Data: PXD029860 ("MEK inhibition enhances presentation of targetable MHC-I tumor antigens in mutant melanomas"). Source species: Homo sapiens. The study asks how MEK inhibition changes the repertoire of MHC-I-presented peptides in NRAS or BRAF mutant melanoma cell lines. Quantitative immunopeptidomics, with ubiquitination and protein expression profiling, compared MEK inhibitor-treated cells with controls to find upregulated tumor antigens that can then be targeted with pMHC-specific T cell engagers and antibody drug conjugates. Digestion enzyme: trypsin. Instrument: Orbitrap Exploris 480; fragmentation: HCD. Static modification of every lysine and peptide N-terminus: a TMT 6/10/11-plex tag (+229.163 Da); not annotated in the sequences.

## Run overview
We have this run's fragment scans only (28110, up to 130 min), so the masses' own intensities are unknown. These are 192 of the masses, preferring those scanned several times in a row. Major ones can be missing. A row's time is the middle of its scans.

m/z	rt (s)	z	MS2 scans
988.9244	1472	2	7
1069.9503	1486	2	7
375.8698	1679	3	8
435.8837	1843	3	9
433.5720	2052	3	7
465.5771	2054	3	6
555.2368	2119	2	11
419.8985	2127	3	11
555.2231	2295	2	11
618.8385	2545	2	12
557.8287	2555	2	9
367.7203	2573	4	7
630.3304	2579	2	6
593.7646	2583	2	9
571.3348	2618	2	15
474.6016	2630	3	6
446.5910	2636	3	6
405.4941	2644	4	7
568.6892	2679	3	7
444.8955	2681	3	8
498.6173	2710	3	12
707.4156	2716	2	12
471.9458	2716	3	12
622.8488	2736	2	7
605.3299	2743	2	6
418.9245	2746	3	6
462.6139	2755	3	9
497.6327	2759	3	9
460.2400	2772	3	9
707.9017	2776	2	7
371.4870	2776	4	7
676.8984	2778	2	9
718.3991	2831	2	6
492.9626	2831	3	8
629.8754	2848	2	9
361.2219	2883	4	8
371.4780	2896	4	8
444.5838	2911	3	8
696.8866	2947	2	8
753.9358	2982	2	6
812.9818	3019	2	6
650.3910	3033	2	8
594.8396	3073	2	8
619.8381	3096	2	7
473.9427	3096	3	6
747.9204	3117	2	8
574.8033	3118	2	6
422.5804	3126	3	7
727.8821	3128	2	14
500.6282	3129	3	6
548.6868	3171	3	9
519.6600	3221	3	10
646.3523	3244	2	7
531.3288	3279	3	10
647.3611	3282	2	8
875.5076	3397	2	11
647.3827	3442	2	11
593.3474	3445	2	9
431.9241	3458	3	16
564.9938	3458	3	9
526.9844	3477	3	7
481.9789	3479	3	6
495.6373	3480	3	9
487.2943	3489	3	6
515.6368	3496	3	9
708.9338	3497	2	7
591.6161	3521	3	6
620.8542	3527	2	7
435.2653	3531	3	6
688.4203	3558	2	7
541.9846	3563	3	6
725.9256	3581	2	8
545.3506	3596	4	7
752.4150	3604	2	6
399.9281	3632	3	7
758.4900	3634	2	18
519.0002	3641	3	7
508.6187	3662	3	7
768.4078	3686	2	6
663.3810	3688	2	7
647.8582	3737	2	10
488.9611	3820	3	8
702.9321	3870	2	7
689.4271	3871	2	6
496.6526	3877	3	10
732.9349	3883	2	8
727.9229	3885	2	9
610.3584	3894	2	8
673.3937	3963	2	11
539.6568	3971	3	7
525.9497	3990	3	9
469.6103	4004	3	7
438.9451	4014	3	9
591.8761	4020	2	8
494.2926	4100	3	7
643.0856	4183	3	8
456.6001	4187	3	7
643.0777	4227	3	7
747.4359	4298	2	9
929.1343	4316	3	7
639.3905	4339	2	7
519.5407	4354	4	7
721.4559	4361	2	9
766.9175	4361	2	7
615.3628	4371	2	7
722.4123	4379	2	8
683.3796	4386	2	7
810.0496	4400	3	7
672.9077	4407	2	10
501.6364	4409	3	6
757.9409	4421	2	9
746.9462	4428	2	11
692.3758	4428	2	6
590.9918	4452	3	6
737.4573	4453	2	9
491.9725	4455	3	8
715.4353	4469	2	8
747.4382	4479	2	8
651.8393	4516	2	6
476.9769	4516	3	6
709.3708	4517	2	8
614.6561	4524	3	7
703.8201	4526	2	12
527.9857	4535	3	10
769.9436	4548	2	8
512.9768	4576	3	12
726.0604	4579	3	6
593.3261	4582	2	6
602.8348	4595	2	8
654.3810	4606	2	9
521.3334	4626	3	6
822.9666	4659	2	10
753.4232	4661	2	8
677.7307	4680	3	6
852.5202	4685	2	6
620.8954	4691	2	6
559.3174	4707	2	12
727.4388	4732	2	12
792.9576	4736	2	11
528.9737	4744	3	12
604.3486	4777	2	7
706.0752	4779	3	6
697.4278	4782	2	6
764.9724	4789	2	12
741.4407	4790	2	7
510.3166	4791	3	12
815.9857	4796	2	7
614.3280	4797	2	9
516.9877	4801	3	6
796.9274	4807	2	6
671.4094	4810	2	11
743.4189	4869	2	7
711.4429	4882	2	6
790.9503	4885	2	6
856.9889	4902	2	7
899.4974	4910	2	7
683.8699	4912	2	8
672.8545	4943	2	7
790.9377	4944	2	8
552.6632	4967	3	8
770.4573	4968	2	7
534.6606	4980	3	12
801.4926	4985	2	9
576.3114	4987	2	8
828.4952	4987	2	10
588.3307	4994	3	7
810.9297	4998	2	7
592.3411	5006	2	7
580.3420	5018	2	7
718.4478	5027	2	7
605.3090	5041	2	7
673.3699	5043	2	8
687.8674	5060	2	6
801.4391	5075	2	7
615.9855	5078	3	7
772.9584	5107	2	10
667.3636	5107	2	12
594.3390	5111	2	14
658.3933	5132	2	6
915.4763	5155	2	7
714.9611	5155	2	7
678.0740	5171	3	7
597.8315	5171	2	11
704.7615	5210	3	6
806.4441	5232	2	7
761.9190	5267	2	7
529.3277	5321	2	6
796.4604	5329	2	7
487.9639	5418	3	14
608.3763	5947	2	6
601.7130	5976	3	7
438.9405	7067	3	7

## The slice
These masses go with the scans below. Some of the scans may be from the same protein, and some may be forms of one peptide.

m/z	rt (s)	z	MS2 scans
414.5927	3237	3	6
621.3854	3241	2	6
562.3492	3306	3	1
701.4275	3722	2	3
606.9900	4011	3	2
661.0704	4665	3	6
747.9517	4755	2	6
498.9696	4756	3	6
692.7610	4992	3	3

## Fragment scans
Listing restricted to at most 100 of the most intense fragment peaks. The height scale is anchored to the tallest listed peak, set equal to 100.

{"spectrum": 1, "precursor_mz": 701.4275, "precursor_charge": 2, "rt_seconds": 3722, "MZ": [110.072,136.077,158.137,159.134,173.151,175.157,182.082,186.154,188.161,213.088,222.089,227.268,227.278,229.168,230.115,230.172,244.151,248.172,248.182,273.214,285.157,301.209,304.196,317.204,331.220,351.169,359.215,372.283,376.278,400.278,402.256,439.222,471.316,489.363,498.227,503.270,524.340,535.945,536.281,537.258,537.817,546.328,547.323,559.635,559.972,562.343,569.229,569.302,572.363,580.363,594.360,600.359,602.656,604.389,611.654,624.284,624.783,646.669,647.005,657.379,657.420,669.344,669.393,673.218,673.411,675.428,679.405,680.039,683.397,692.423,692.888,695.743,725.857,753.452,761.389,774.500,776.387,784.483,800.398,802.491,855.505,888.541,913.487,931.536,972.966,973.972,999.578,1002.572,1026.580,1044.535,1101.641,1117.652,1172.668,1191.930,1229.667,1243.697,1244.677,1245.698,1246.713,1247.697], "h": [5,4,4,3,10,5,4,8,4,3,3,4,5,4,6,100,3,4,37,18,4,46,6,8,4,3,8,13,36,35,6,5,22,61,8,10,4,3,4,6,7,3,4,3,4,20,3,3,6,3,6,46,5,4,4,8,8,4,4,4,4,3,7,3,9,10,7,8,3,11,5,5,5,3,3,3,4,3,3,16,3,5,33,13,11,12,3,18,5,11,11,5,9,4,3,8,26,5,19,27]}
Proposed peptide: AVAETPDIK
P(correct): 0.99
Fragment assignments:
376.28  y1
489.36  y2
604.39  y3
802.49  y5
931.54  y6
1002.57  y7
1101.64  y8
301.21  b1
400.28  b2
471.32  b3
600.36  b4
913.49  b7
1026.58  b8
784.48  y5-H2O
683.40  b5-H2O
273.21  a1
372.28  a2
572.36  a4
692.42  precursor-H2O++
230.17  tag ion

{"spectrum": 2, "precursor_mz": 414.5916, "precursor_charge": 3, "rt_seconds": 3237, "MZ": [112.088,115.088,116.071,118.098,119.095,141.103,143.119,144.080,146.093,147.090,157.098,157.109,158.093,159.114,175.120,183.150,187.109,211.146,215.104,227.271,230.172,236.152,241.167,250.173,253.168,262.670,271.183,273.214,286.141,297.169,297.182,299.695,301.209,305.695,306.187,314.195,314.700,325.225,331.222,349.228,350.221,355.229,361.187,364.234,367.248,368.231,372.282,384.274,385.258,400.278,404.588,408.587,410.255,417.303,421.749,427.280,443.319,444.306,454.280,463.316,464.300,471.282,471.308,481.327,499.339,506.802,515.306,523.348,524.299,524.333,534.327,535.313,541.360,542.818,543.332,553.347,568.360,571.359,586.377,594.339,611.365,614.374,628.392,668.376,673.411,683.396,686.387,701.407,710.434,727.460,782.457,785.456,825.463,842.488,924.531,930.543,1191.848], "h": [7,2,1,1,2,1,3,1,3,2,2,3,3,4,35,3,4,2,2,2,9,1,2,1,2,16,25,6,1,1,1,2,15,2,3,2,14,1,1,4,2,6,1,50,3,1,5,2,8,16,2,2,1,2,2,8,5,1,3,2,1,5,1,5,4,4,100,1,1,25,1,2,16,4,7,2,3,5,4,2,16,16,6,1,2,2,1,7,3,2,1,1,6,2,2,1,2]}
Proposed peptide: AVDVSPLRR
P(correct): 0.99
Fragment assignments:
175.12  y1
331.22  y2
444.31  y3
541.36  y4
271.18  y4++
628.39  y5
314.70  y5++
727.46  y6
364.23  y6++
842.49  y7
421.75  y7++
471.28  y8++
301.21  b1
400.28  b2
515.31  b3
614.37  b4
701.41  b5
534.33  b8++
157.11  y1-H2O
158.09  y1-NH3
314.20  y2-NH3
427.28  y3-NH3
523.35  y4-H2O
524.33  y4-NH3
262.67  y4-NH3++
611.37  y5-NH3
305.70  y5-H2O++
306.19  y5-NH3++
710.43  y6-NH3
355.23  y6-H2O++
825.46  y7-NH3
924.53  y8-NH3
683.40  b5-H2O
273.21  a1
372.28  a2
586.38  a4
673.41  a5
408.59  precursor-H2O+++
159.11  VS-CO internal
183.15  PL-CO internal
187.11  VS internal
211.15  PL internal
215.10  VD internal
367.25  PLR internal
454.28  SPLR internal
112.09  immonium R-NH3
230.17  tag ion

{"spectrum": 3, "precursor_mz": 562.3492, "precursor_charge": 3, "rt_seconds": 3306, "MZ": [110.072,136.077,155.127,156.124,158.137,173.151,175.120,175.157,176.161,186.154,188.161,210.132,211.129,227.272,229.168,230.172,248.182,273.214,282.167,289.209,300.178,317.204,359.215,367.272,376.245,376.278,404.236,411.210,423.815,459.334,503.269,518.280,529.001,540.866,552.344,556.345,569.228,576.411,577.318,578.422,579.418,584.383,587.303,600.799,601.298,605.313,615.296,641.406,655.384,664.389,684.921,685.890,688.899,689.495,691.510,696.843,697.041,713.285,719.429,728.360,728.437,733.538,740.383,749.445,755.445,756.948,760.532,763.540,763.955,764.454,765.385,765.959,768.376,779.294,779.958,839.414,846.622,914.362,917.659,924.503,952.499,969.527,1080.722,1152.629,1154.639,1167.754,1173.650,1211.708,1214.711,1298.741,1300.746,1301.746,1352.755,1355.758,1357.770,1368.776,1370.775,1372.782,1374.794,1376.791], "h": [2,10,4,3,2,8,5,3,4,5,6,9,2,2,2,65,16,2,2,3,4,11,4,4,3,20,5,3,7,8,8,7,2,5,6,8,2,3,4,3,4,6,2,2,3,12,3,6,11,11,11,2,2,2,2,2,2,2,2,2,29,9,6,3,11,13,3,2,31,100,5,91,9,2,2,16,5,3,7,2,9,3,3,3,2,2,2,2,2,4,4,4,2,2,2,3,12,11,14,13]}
Proposed peptide: SSNSYAIKK
P(correct): 0.99
Fragment assignments:
376.28  y1
733.54  y2
367.27  y2++
846.62  y3
423.82  y3++
917.66  y4
459.33  y4++
1080.72  y5
540.87  y5++
1167.75  y6
584.38  y6++
641.41  y7++
684.92  y8++
317.20  b1
404.24  b2
518.28  b3
605.31  b4
768.38  b5
839.41  b6
952.50  b7
655.38  b8++
587.30  b4-H2O
289.21  a1
376.25  a2
577.32  a4
740.38  a5
924.50  a7
556.35  precursor-H2O+++
136.08  immonium Y
230.17  tag ion

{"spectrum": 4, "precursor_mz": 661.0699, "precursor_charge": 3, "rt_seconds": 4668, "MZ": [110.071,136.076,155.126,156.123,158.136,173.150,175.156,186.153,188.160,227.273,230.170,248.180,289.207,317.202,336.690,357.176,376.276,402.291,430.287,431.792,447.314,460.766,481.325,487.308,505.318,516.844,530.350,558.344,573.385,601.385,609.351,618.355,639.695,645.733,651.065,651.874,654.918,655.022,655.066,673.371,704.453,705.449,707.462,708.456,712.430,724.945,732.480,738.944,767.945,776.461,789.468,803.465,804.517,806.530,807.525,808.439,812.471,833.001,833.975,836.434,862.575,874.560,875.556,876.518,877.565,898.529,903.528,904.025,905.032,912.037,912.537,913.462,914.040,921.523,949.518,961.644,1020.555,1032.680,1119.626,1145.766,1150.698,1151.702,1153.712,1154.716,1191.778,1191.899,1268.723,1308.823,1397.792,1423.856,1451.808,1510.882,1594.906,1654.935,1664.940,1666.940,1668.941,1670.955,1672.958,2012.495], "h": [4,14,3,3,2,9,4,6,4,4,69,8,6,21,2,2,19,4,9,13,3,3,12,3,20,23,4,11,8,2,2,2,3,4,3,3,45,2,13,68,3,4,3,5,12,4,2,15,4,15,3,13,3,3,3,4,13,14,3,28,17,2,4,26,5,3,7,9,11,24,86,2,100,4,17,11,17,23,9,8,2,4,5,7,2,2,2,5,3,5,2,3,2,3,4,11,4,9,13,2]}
Proposed peptide: SLQDYIAVKEK
P(correct): 0.99
Fragment assignments:
376.28  y1
505.32  y2
862.58  y3
431.79  y3++
961.64  y4
481.33  y4++
1032.68  y5
516.84  y5++
1145.77  y6
573.39  y6++
1308.82  y7
654.92  y7++
1423.86  y8
712.43  y8++
776.46  y9++
833.00  y10++
317.20  b1
430.29  b2
558.34  b3
673.37  b4
836.43  b5
949.52  b6
1020.56  b7
1119.63  b8
738.94  b9++
803.47  b10++
487.31  y2-H2O
767.95  y9-NH3++
289.21  a1
402.29  a2
530.35  a3
808.44  a5
921.52  a6
655.07  precursor-H2O+++
357.18  LQD internal
136.08  immonium Y
230.17  tag ion

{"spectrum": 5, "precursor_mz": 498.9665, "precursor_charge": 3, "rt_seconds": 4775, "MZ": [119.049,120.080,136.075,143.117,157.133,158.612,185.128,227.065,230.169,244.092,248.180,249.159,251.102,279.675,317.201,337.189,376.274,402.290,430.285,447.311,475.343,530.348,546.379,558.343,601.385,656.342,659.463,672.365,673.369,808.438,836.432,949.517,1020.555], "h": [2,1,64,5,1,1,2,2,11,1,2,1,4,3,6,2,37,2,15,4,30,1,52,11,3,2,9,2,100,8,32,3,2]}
Against scan 4, the neutral mass is about 486.31 Da lighter. The peaks in common include that scan's b1, b2, b3, b4, b5, b6, b7 and y1. Moved by the same mass: that scan's y4 to 475.34 (y2 here), y5 to 546.38 (y3 here), y6 to 659.46 (y4 here).
Proposed peptide: SLQDYIAVK
P(correct): 0.99
Fragment assignments:
376.27  y1
475.34  y2
546.38  y3
659.46  y4
317.20  b1
430.29  b2
558.34  b3
673.37  b4
836.43  b5
949.52  b6
1020.56  b7
656.34  b4-NH3
402.29  a2
530.35  a3
808.44  a5
157.13  IA-CO internal
185.13  IA internal
244.09  QD internal
136.08  immonium Y
230.17  tag ion

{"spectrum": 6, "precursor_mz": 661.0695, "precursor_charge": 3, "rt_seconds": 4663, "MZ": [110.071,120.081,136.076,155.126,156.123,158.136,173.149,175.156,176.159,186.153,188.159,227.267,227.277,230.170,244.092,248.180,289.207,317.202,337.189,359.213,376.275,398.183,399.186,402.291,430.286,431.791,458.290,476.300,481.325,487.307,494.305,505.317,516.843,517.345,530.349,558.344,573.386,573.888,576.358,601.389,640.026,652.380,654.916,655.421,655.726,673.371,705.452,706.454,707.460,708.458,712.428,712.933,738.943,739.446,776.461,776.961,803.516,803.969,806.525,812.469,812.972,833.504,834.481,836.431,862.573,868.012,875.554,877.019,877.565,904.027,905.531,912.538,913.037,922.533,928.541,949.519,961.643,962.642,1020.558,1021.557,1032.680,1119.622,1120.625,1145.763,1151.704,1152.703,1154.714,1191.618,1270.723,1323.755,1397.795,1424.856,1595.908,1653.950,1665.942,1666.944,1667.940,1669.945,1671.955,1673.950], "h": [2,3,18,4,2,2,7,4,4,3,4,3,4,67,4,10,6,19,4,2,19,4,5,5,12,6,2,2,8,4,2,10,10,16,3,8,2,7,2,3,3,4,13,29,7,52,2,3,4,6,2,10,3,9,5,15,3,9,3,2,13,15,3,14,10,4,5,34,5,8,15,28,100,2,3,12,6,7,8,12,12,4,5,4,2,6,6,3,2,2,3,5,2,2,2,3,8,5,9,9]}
The same precursor as scan 4 and at about the same time. Recurring here: scan 4's y4++, y5, y5++, y6, y6++, y7++, y8++ and y9++.
Proposed peptide: SLQDYIAVKEK
P(correct): 0.99
Fragment assignments:
376.28  y1
505.32  y2
862.57  y3
431.79  y3++
961.64  y4
481.33  y4++
1032.68  y5
516.84  y5++
1145.76  y6
573.39  y6++
654.92  y7++
712.43  y8++
776.46  y9++
317.20  b1
430.29  b2
558.34  b3
673.37  b4
836.43  b5
949.52  b6
1020.56  b7
1119.62  b8
738.94  b9++
487.31  y2-H2O
289.21  a1
402.29  a2
530.35  a3
136.08  immonium Y
230.17  tag ion
962.64  y4 isotope
1120.63  b8 isotope

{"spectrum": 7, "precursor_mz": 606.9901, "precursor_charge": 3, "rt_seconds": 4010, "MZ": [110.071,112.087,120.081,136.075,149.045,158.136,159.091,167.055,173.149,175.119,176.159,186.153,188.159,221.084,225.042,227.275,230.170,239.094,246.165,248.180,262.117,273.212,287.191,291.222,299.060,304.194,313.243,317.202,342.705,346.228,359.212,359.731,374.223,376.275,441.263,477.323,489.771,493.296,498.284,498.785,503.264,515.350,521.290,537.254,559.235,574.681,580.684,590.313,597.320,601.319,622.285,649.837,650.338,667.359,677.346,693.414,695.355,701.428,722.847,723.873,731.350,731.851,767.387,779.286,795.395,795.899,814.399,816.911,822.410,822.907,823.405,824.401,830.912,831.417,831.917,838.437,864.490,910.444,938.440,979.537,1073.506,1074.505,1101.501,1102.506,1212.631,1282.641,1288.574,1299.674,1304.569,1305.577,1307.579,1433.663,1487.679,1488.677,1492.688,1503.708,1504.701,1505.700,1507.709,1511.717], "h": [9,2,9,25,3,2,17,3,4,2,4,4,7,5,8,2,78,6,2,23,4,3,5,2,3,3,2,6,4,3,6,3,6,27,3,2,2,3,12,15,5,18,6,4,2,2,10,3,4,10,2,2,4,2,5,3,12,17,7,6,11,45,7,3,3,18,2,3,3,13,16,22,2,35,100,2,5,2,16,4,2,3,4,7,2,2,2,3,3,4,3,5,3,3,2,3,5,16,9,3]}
Proposed peptide: GSFSSENYWRK
P(correct): 0.99
Fragment assignments:
376.28  y1
359.73  y3++
441.26  y4++
498.28  y5++
649.84  y8++
287.19  b1
374.22  b2
521.29  b3
695.36  b5
824.40  b6
938.44  b7
1101.50  b8
515.35  y2-NH3
701.43  y3-NH3
864.49  y4-NH3
489.77  y5-NH3++
597.32  y7-H2O++
590.31  b4-H2O
677.35  b5-H2O
346.23  a2
493.30  a3
667.36  a5
910.44  a7
1073.51  a8
112.09  immonium R-NH3
120.08  immonium F
136.08  immonium Y
159.09  immonium W
230.17  tag ion
498.79  y5++ isotope
1074.51  a8 isotope

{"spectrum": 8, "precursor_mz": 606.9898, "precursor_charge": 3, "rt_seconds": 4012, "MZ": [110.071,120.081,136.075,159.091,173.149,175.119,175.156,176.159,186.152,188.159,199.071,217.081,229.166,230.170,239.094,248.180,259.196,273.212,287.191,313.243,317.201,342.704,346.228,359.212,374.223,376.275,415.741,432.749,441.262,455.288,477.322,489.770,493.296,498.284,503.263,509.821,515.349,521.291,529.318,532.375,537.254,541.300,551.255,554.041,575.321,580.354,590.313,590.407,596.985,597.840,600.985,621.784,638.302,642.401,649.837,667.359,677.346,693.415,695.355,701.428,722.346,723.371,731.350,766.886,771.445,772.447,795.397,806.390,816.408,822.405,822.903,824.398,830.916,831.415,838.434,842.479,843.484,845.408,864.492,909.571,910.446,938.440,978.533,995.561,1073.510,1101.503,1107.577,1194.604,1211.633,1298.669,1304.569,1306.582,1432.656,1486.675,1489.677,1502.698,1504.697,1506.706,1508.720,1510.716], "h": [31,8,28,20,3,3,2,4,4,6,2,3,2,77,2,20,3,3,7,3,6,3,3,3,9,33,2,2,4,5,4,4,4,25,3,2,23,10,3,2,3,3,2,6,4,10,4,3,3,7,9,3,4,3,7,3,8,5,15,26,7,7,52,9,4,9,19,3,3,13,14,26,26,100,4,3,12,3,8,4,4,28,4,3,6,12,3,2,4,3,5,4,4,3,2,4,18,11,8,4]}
The same precursor as scan 7 and at about the same time. The peaks in common include that scan's b5, b6, b7, b8, y1, y4++, y5++ and y8++.
Proposed peptide: GSFSSENYWRK
P(correct): 0.99
Fragment assignments:
376.28  y1
532.38  y2
441.26  y4++
995.56  y5
498.28  y5++
1211.63  y7
1298.67  y8
649.84  y8++
723.37  y9++
766.89  y10++
287.19  b1
374.22  b2
521.29  b3
695.36  b5
824.40  b6
938.44  b7
1101.50  b8
722.35  b10++
515.35  y2-NH3
701.43  y3-NH3
864.49  y4-NH3
432.75  y4-NH3++
978.53  y5-NH3
489.77  y5-NH3++
1107.58  y6-NH3
1194.60  y7-NH3
590.31  b4-H2O
677.35  b5-H2O
806.39  b6-H2O
259.20  a1
346.23  a2
493.30  a3
667.36  a5
910.45  a7
1073.51  a8
600.99  precursor-H2O+++
120.08  immonium F
136.08  immonium Y
159.09  immonium W
230.17  tag ion

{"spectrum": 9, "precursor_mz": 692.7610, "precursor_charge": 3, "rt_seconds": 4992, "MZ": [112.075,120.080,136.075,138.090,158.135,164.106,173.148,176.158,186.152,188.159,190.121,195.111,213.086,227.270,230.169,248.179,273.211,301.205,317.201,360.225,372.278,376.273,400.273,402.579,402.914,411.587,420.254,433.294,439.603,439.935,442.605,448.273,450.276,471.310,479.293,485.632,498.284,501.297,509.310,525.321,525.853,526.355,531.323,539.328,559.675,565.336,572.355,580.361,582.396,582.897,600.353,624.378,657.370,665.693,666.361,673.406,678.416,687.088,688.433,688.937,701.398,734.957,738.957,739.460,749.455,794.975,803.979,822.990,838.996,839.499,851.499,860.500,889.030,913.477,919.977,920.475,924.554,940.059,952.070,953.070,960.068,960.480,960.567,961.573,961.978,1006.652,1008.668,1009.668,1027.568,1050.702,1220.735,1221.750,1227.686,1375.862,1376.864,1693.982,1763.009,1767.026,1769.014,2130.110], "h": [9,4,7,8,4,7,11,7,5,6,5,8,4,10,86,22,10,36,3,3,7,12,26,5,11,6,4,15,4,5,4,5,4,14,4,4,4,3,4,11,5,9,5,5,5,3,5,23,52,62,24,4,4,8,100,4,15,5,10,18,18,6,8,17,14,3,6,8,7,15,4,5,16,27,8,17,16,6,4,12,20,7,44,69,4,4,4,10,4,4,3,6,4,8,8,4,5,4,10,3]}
Compared with scan 1, the neutral mass is about 674.42 Da heavier. Shared peaks include that scan's b1, b2, b3, b4, b7 and y1.
Proposed peptide: AVAETPDIKLFGK
P(correct): 0.99
Fragment assignments:
376.27  y1
433.29  y2
580.36  y3
1050.70  y5
525.85  y5++
582.40  y6++
1375.86  y8
688.43  y8++
738.96  y9++
839.00  y11++
301.21  b1
400.27  b2
471.31  b3
600.35  b4
701.40  b5
913.48  b7
273.21  a1
372.28  a2
572.36  a4
673.41  a5
120.08  immonium F
230.17  tag ion
582.90  y6++ isotope
1376.86  y8 isotope

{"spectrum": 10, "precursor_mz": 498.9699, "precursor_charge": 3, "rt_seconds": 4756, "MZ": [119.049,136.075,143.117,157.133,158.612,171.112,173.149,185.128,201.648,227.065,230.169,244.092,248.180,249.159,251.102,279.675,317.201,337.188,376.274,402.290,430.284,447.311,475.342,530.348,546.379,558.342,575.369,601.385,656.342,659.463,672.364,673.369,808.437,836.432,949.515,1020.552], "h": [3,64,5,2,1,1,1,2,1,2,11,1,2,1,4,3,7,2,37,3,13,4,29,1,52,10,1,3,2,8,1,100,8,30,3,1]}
Same precursor as scan 5 and at about the same time. Recurring here: that scan's b4, b5, b6, b7, y1, y2, y3 and y4.
Proposed peptide: SLQDYIAVK
P(correct): 0.99
Fragment assignments:
376.27  y1
475.34  y2
546.38  y3
659.46  y4
317.20  b1
430.28  b2
558.34  b3
673.37  b4
836.43  b5
949.52  b6
1020.55  b7
656.34  b4-NH3
402.29  a2
530.35  a3
808.44  a5
143.12  AV-CO internal
157.13  IA-CO internal
171.11  AV internal
185.13  IA internal
244.09  QD internal
136.08  immonium Y
230.17  tag ion

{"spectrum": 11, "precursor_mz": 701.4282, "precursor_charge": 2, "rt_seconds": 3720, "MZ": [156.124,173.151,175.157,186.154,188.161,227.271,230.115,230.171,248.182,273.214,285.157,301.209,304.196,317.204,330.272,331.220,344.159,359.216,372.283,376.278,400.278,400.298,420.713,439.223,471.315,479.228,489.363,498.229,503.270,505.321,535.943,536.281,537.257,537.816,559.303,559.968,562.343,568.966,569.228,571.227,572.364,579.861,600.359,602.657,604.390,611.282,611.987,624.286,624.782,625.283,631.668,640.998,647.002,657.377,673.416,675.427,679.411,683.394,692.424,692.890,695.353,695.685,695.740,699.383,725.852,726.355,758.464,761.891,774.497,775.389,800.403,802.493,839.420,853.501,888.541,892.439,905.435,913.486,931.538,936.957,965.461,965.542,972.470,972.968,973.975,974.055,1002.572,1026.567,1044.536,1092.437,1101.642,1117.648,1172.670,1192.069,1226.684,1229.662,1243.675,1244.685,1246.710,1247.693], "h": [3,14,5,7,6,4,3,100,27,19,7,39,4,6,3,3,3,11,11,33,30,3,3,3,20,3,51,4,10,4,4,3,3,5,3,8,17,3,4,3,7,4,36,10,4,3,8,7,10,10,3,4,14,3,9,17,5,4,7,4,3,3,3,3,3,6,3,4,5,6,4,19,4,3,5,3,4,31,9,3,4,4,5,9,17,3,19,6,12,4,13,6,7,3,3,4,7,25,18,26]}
The same precursor as scan 1 and at about the same time. The peaks in common include scan 1's b8, y1, y2, y3, y5, y6, y7 and y8.
Proposed peptide: AVAETPDIK
P(correct): 0.99
Fragment assignments:
376.28  y1
489.36  y2
604.39  y3
802.49  y5
931.54  y6
1002.57  y7
1101.64  y8
301.21  b1
400.28  b2
471.32  b3
600.36  b4
913.49  b7
1026.57  b8
683.39  b5-H2O
273.21  a1
372.28  a2
572.36  a4
692.42  precursor-H2O++
230.17  tag ion

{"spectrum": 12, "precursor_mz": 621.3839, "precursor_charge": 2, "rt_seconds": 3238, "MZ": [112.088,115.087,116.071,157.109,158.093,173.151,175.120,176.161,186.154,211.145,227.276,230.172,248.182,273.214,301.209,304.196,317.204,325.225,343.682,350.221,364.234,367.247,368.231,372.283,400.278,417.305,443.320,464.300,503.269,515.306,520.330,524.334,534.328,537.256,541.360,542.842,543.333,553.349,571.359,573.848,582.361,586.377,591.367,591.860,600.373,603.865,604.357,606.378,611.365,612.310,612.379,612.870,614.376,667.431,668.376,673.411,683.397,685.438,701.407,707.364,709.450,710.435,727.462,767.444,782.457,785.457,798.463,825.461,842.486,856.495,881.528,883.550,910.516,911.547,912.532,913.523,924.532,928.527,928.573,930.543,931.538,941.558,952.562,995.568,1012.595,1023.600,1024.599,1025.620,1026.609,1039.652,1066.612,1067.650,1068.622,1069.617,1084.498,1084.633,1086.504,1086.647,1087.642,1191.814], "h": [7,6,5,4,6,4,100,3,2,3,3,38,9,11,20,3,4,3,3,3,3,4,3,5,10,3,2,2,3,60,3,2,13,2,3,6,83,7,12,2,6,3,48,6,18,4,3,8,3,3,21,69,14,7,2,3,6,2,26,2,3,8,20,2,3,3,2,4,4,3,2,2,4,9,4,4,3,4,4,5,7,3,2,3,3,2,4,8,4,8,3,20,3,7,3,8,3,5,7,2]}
Same neutral mass as scan 2, in a different charge state and at about the same time. Shared peaks include scan 2's b4, b5, b8++, y1, y4, y6, y6++ and y7.
Proposed peptide: AVDVSPLRR
P(correct): 0.99
Fragment assignments:
175.12  y1
541.36  y4
727.46  y6
364.23  y6++
842.49  y7
941.56  y8
301.21  b1
400.28  b2
515.31  b3
614.38  b4
701.41  b5
798.46  b6
911.55  b7
1067.65  b8
534.33  b8++
157.11  y1-H2O
158.09  y1-NH3
524.33  y4-NH3
611.37  y5-NH3
709.45  y6-H2O
710.44  y6-NH3
825.46  y7-NH3
924.53  y8-NH3
683.40  b5-H2O
273.21  a1
372.28  a2
586.38  a4
673.41  a5
883.55  a7
1039.65  a8
612.38  precursor-H2O++
612.87  precursor-NH3++
211.15  PL internal
367.25  PLR internal
112.09  immonium R-NH3
230.17  tag ion

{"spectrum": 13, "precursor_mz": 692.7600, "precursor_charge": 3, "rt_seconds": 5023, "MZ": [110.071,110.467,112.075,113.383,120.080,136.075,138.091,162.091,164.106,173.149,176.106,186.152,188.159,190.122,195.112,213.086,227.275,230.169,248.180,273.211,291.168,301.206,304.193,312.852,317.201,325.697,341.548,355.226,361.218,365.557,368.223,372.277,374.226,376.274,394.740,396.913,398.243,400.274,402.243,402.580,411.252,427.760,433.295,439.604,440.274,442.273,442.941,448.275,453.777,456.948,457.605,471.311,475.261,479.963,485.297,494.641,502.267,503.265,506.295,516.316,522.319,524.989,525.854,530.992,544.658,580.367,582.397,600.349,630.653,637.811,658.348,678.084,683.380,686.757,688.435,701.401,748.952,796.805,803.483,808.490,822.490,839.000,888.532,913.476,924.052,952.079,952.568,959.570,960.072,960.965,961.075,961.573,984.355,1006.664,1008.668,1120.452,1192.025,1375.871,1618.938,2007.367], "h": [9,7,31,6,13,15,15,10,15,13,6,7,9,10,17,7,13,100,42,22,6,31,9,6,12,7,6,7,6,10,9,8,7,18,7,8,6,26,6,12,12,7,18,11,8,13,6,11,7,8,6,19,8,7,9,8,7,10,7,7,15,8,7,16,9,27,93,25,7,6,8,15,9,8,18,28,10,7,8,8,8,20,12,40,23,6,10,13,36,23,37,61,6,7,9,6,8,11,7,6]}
Same precursor as scan 9. The peaks in common include that scan's y1, y2, y3, y5++, y6++, y8, y8++ and y11++.
Proposed peptide: AVAETPDIKLFGK
P(correct): 0.99
Fragment assignments:
376.27  y1
433.30  y2
580.37  y3
525.85  y5++
582.40  y6++
1375.87  y8
688.44  y8++
803.48  y10++
839.00  y11++
888.53  y12++
301.21  b1
400.27  b2
471.31  b3
600.35  b4
701.40  b5
913.48  b7
748.95  b10++
822.49  b11++
273.21  a1
372.28  a2
686.76  precursor-H2O+++
120.08  immonium F
230.17  tag ion

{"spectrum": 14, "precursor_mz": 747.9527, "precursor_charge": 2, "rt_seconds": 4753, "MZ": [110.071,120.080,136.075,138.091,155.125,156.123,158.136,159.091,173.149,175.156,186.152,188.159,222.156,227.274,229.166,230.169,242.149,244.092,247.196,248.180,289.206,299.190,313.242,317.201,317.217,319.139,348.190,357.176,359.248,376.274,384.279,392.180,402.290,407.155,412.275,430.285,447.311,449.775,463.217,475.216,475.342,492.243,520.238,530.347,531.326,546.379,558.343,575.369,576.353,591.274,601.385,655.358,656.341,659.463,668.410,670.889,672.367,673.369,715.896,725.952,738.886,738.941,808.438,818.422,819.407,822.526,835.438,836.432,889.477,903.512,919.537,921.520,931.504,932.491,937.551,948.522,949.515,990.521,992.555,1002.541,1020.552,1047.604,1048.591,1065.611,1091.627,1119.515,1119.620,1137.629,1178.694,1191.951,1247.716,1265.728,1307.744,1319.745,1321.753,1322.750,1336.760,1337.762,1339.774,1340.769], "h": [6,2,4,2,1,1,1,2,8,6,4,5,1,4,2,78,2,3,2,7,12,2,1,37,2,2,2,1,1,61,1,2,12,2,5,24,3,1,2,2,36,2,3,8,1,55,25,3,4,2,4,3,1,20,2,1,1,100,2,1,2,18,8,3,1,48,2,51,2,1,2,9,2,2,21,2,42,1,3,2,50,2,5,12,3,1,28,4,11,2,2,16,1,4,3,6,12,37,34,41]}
The same neutral mass as scan 10, in a different charge state and at about the same time. Shared peaks include scan 10's b4, b5, b6, b7, y1, y2, y3 and y4.
Proposed peptide: SLQDYIAVK
P(correct): 0.99
Fragment assignments:
376.27  y1
475.34  y2
546.38  y3
659.46  y4
822.53  y5
937.55  y6
1065.61  y7
1178.69  y8
317.20  b1
430.29  b2
558.34  b3
673.37  b4
836.43  b5
949.52  b6
1020.55  b7
1119.62  b8
359.25  y1-NH3
919.54  y6-H2O
1047.60  y7-H2O
1048.59  y7-NH3
412.28  b2-H2O
655.36  b4-H2O
656.34  b4-NH3
818.42  b5-H2O
819.41  b5-NH3
931.50  b6-H2O
932.49  b6-NH3
1002.54  b7-H2O
289.21  a1
402.29  a2
530.35  a3
808.44  a5
921.52  a6
992.56  a7
1091.63  a8
738.94  precursor-H2O++
242.15  LQ internal
244.09  QD internal
348.19  YIA internal
357.18  LQD internal
392.18  DYI internal
407.16  QDY internal
463.22  DYIA internal
520.24  LQDY internal
136.08  immonium Y
230.17  tag ion

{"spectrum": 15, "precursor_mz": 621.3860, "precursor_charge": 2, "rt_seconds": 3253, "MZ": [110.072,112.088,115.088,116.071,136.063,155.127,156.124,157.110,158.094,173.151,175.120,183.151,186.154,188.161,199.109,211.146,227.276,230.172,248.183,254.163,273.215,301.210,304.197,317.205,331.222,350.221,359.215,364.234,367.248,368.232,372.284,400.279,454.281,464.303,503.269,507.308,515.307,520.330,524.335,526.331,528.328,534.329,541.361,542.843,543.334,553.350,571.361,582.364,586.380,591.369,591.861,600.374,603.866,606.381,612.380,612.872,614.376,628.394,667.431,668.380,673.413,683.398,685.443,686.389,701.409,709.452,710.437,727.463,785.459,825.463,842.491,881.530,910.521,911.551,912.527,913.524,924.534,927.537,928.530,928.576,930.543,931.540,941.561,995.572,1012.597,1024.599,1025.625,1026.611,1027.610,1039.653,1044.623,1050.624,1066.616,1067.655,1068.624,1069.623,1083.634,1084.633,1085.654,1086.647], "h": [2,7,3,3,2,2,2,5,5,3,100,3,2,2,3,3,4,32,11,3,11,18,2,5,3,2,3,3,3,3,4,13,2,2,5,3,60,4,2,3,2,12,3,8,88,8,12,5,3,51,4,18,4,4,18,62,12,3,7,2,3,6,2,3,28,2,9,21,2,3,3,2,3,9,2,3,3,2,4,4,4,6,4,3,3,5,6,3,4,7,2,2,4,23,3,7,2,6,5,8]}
The same precursor as scan 12 and at about the same time. Shared peaks include that scan's b8, b8++, y1, y4, y6, y6++, y7 and y8.
Proposed peptide: AVDVSPLRR
P(correct): 0.99
Fragment assignments:
175.12  y1
331.22  y2
541.36  y4
628.39  y5
727.46  y6
364.23  y6++
842.49  y7
941.56  y8
301.21  b1
400.28  b2
515.31  b3
614.38  b4
701.41  b5
911.55  b7
1067.66  b8
534.33  b8++
157.11  y1-H2O
158.09  y1-NH3
524.34  y4-NH3
709.45  y6-H2O
710.44  y6-NH3
825.46  y7-NH3
924.53  y8-NH3
683.40  b5-H2O
1050.62  b8-NH3
273.22  a1
372.28  a2
586.38  a4
673.41  a5
1039.65  a8
612.38  precursor-H2O++
612.87  precursor-NH3++
183.15  PL-CO internal
211.15  PL internal
367.25  PLR internal
454.28  SPLR internal
112.09  immonium R-NH3
230.17  tag ion

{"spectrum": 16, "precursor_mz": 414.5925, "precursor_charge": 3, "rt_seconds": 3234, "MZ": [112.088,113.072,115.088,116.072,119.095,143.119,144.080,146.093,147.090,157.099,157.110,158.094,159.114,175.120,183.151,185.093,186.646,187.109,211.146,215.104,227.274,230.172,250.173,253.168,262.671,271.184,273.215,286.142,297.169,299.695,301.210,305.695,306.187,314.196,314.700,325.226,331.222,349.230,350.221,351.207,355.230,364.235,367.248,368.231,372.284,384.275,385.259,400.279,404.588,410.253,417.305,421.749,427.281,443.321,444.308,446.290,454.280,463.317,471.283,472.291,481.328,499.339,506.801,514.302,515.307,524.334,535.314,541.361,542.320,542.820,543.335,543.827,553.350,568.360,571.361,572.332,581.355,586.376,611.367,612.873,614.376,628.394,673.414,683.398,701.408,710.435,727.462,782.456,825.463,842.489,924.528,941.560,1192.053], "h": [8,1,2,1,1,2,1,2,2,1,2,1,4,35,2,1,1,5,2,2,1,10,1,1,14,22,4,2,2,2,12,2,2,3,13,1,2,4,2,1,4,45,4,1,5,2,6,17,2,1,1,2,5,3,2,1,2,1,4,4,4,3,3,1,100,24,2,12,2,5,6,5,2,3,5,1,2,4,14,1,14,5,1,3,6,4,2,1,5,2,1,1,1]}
Same neutral mass as scan 15, in a different charge state and at about the same time. Recurring here: that scan's y1, y2, y4, y5, y6, y6++, y7 and y8.
Proposed peptide: AVDVSPLRR
P(correct): 0.99
Fragment assignments:
175.12  y1
331.22  y2
444.31  y3
541.36  y4
271.18  y4++
628.39  y5
314.70  y5++
727.46  y6
364.24  y6++
842.49  y7
421.75  y7++
941.56  y8
471.28  y8++
301.21  b1
400.28  b2
515.31  b3
614.38  b4
701.41  b5
157.11  y1-H2O
158.09  y1-NH3
314.20  y2-NH3
427.28  y3-NH3
524.33  y4-NH3
262.67  y4-NH3++
611.37  y5-NH3
305.70  y5-H2O++
306.19  y5-NH3++
710.44  y6-NH3
355.23  y6-H2O++
825.46  y7-NH3
924.53  y8-NH3
683.40  b5-H2O
273.22  a1
372.28  a2
673.41  a5
157.10  SP-CO internal
159.11  VS-CO internal
183.15  PL-CO internal
185.09  SP internal
187.11  VS internal
211.15  PL internal
215.10  VD internal
367.25  PLR internal
454.28  SPLR internal
112.09  immonium R-NH3
230.17  tag ion

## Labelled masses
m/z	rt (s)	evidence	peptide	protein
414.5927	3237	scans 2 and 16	AVDVSPLRR	RPS5
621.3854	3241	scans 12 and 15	AVDVSPLRR	RPS5
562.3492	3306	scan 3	SSNSYAIKK	RPS5
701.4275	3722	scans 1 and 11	AVAETPDIK	RPS5
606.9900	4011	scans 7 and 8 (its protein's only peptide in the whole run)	GSFSSENYWRK	ALKBH5 (rests on one peptide)
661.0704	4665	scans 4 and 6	SLQDYIAVKEK	RPS5
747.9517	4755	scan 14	SLQDYIAVK	RPS5
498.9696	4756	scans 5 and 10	SLQDYIAVK	RPS5
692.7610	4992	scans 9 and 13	AVAETPDIKLFGK	RPS5

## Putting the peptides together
- Scans 1, 2, 3, 4, 5, 6, 9, 10, 11, 12, 13, 14, 15 and 16: 6 peptides of Small ribosomal subunit protein uS7 (RPS5, P46782). These scans cover residues 10-22, 34-44, 138-146 and 184-192 of its 204 residues.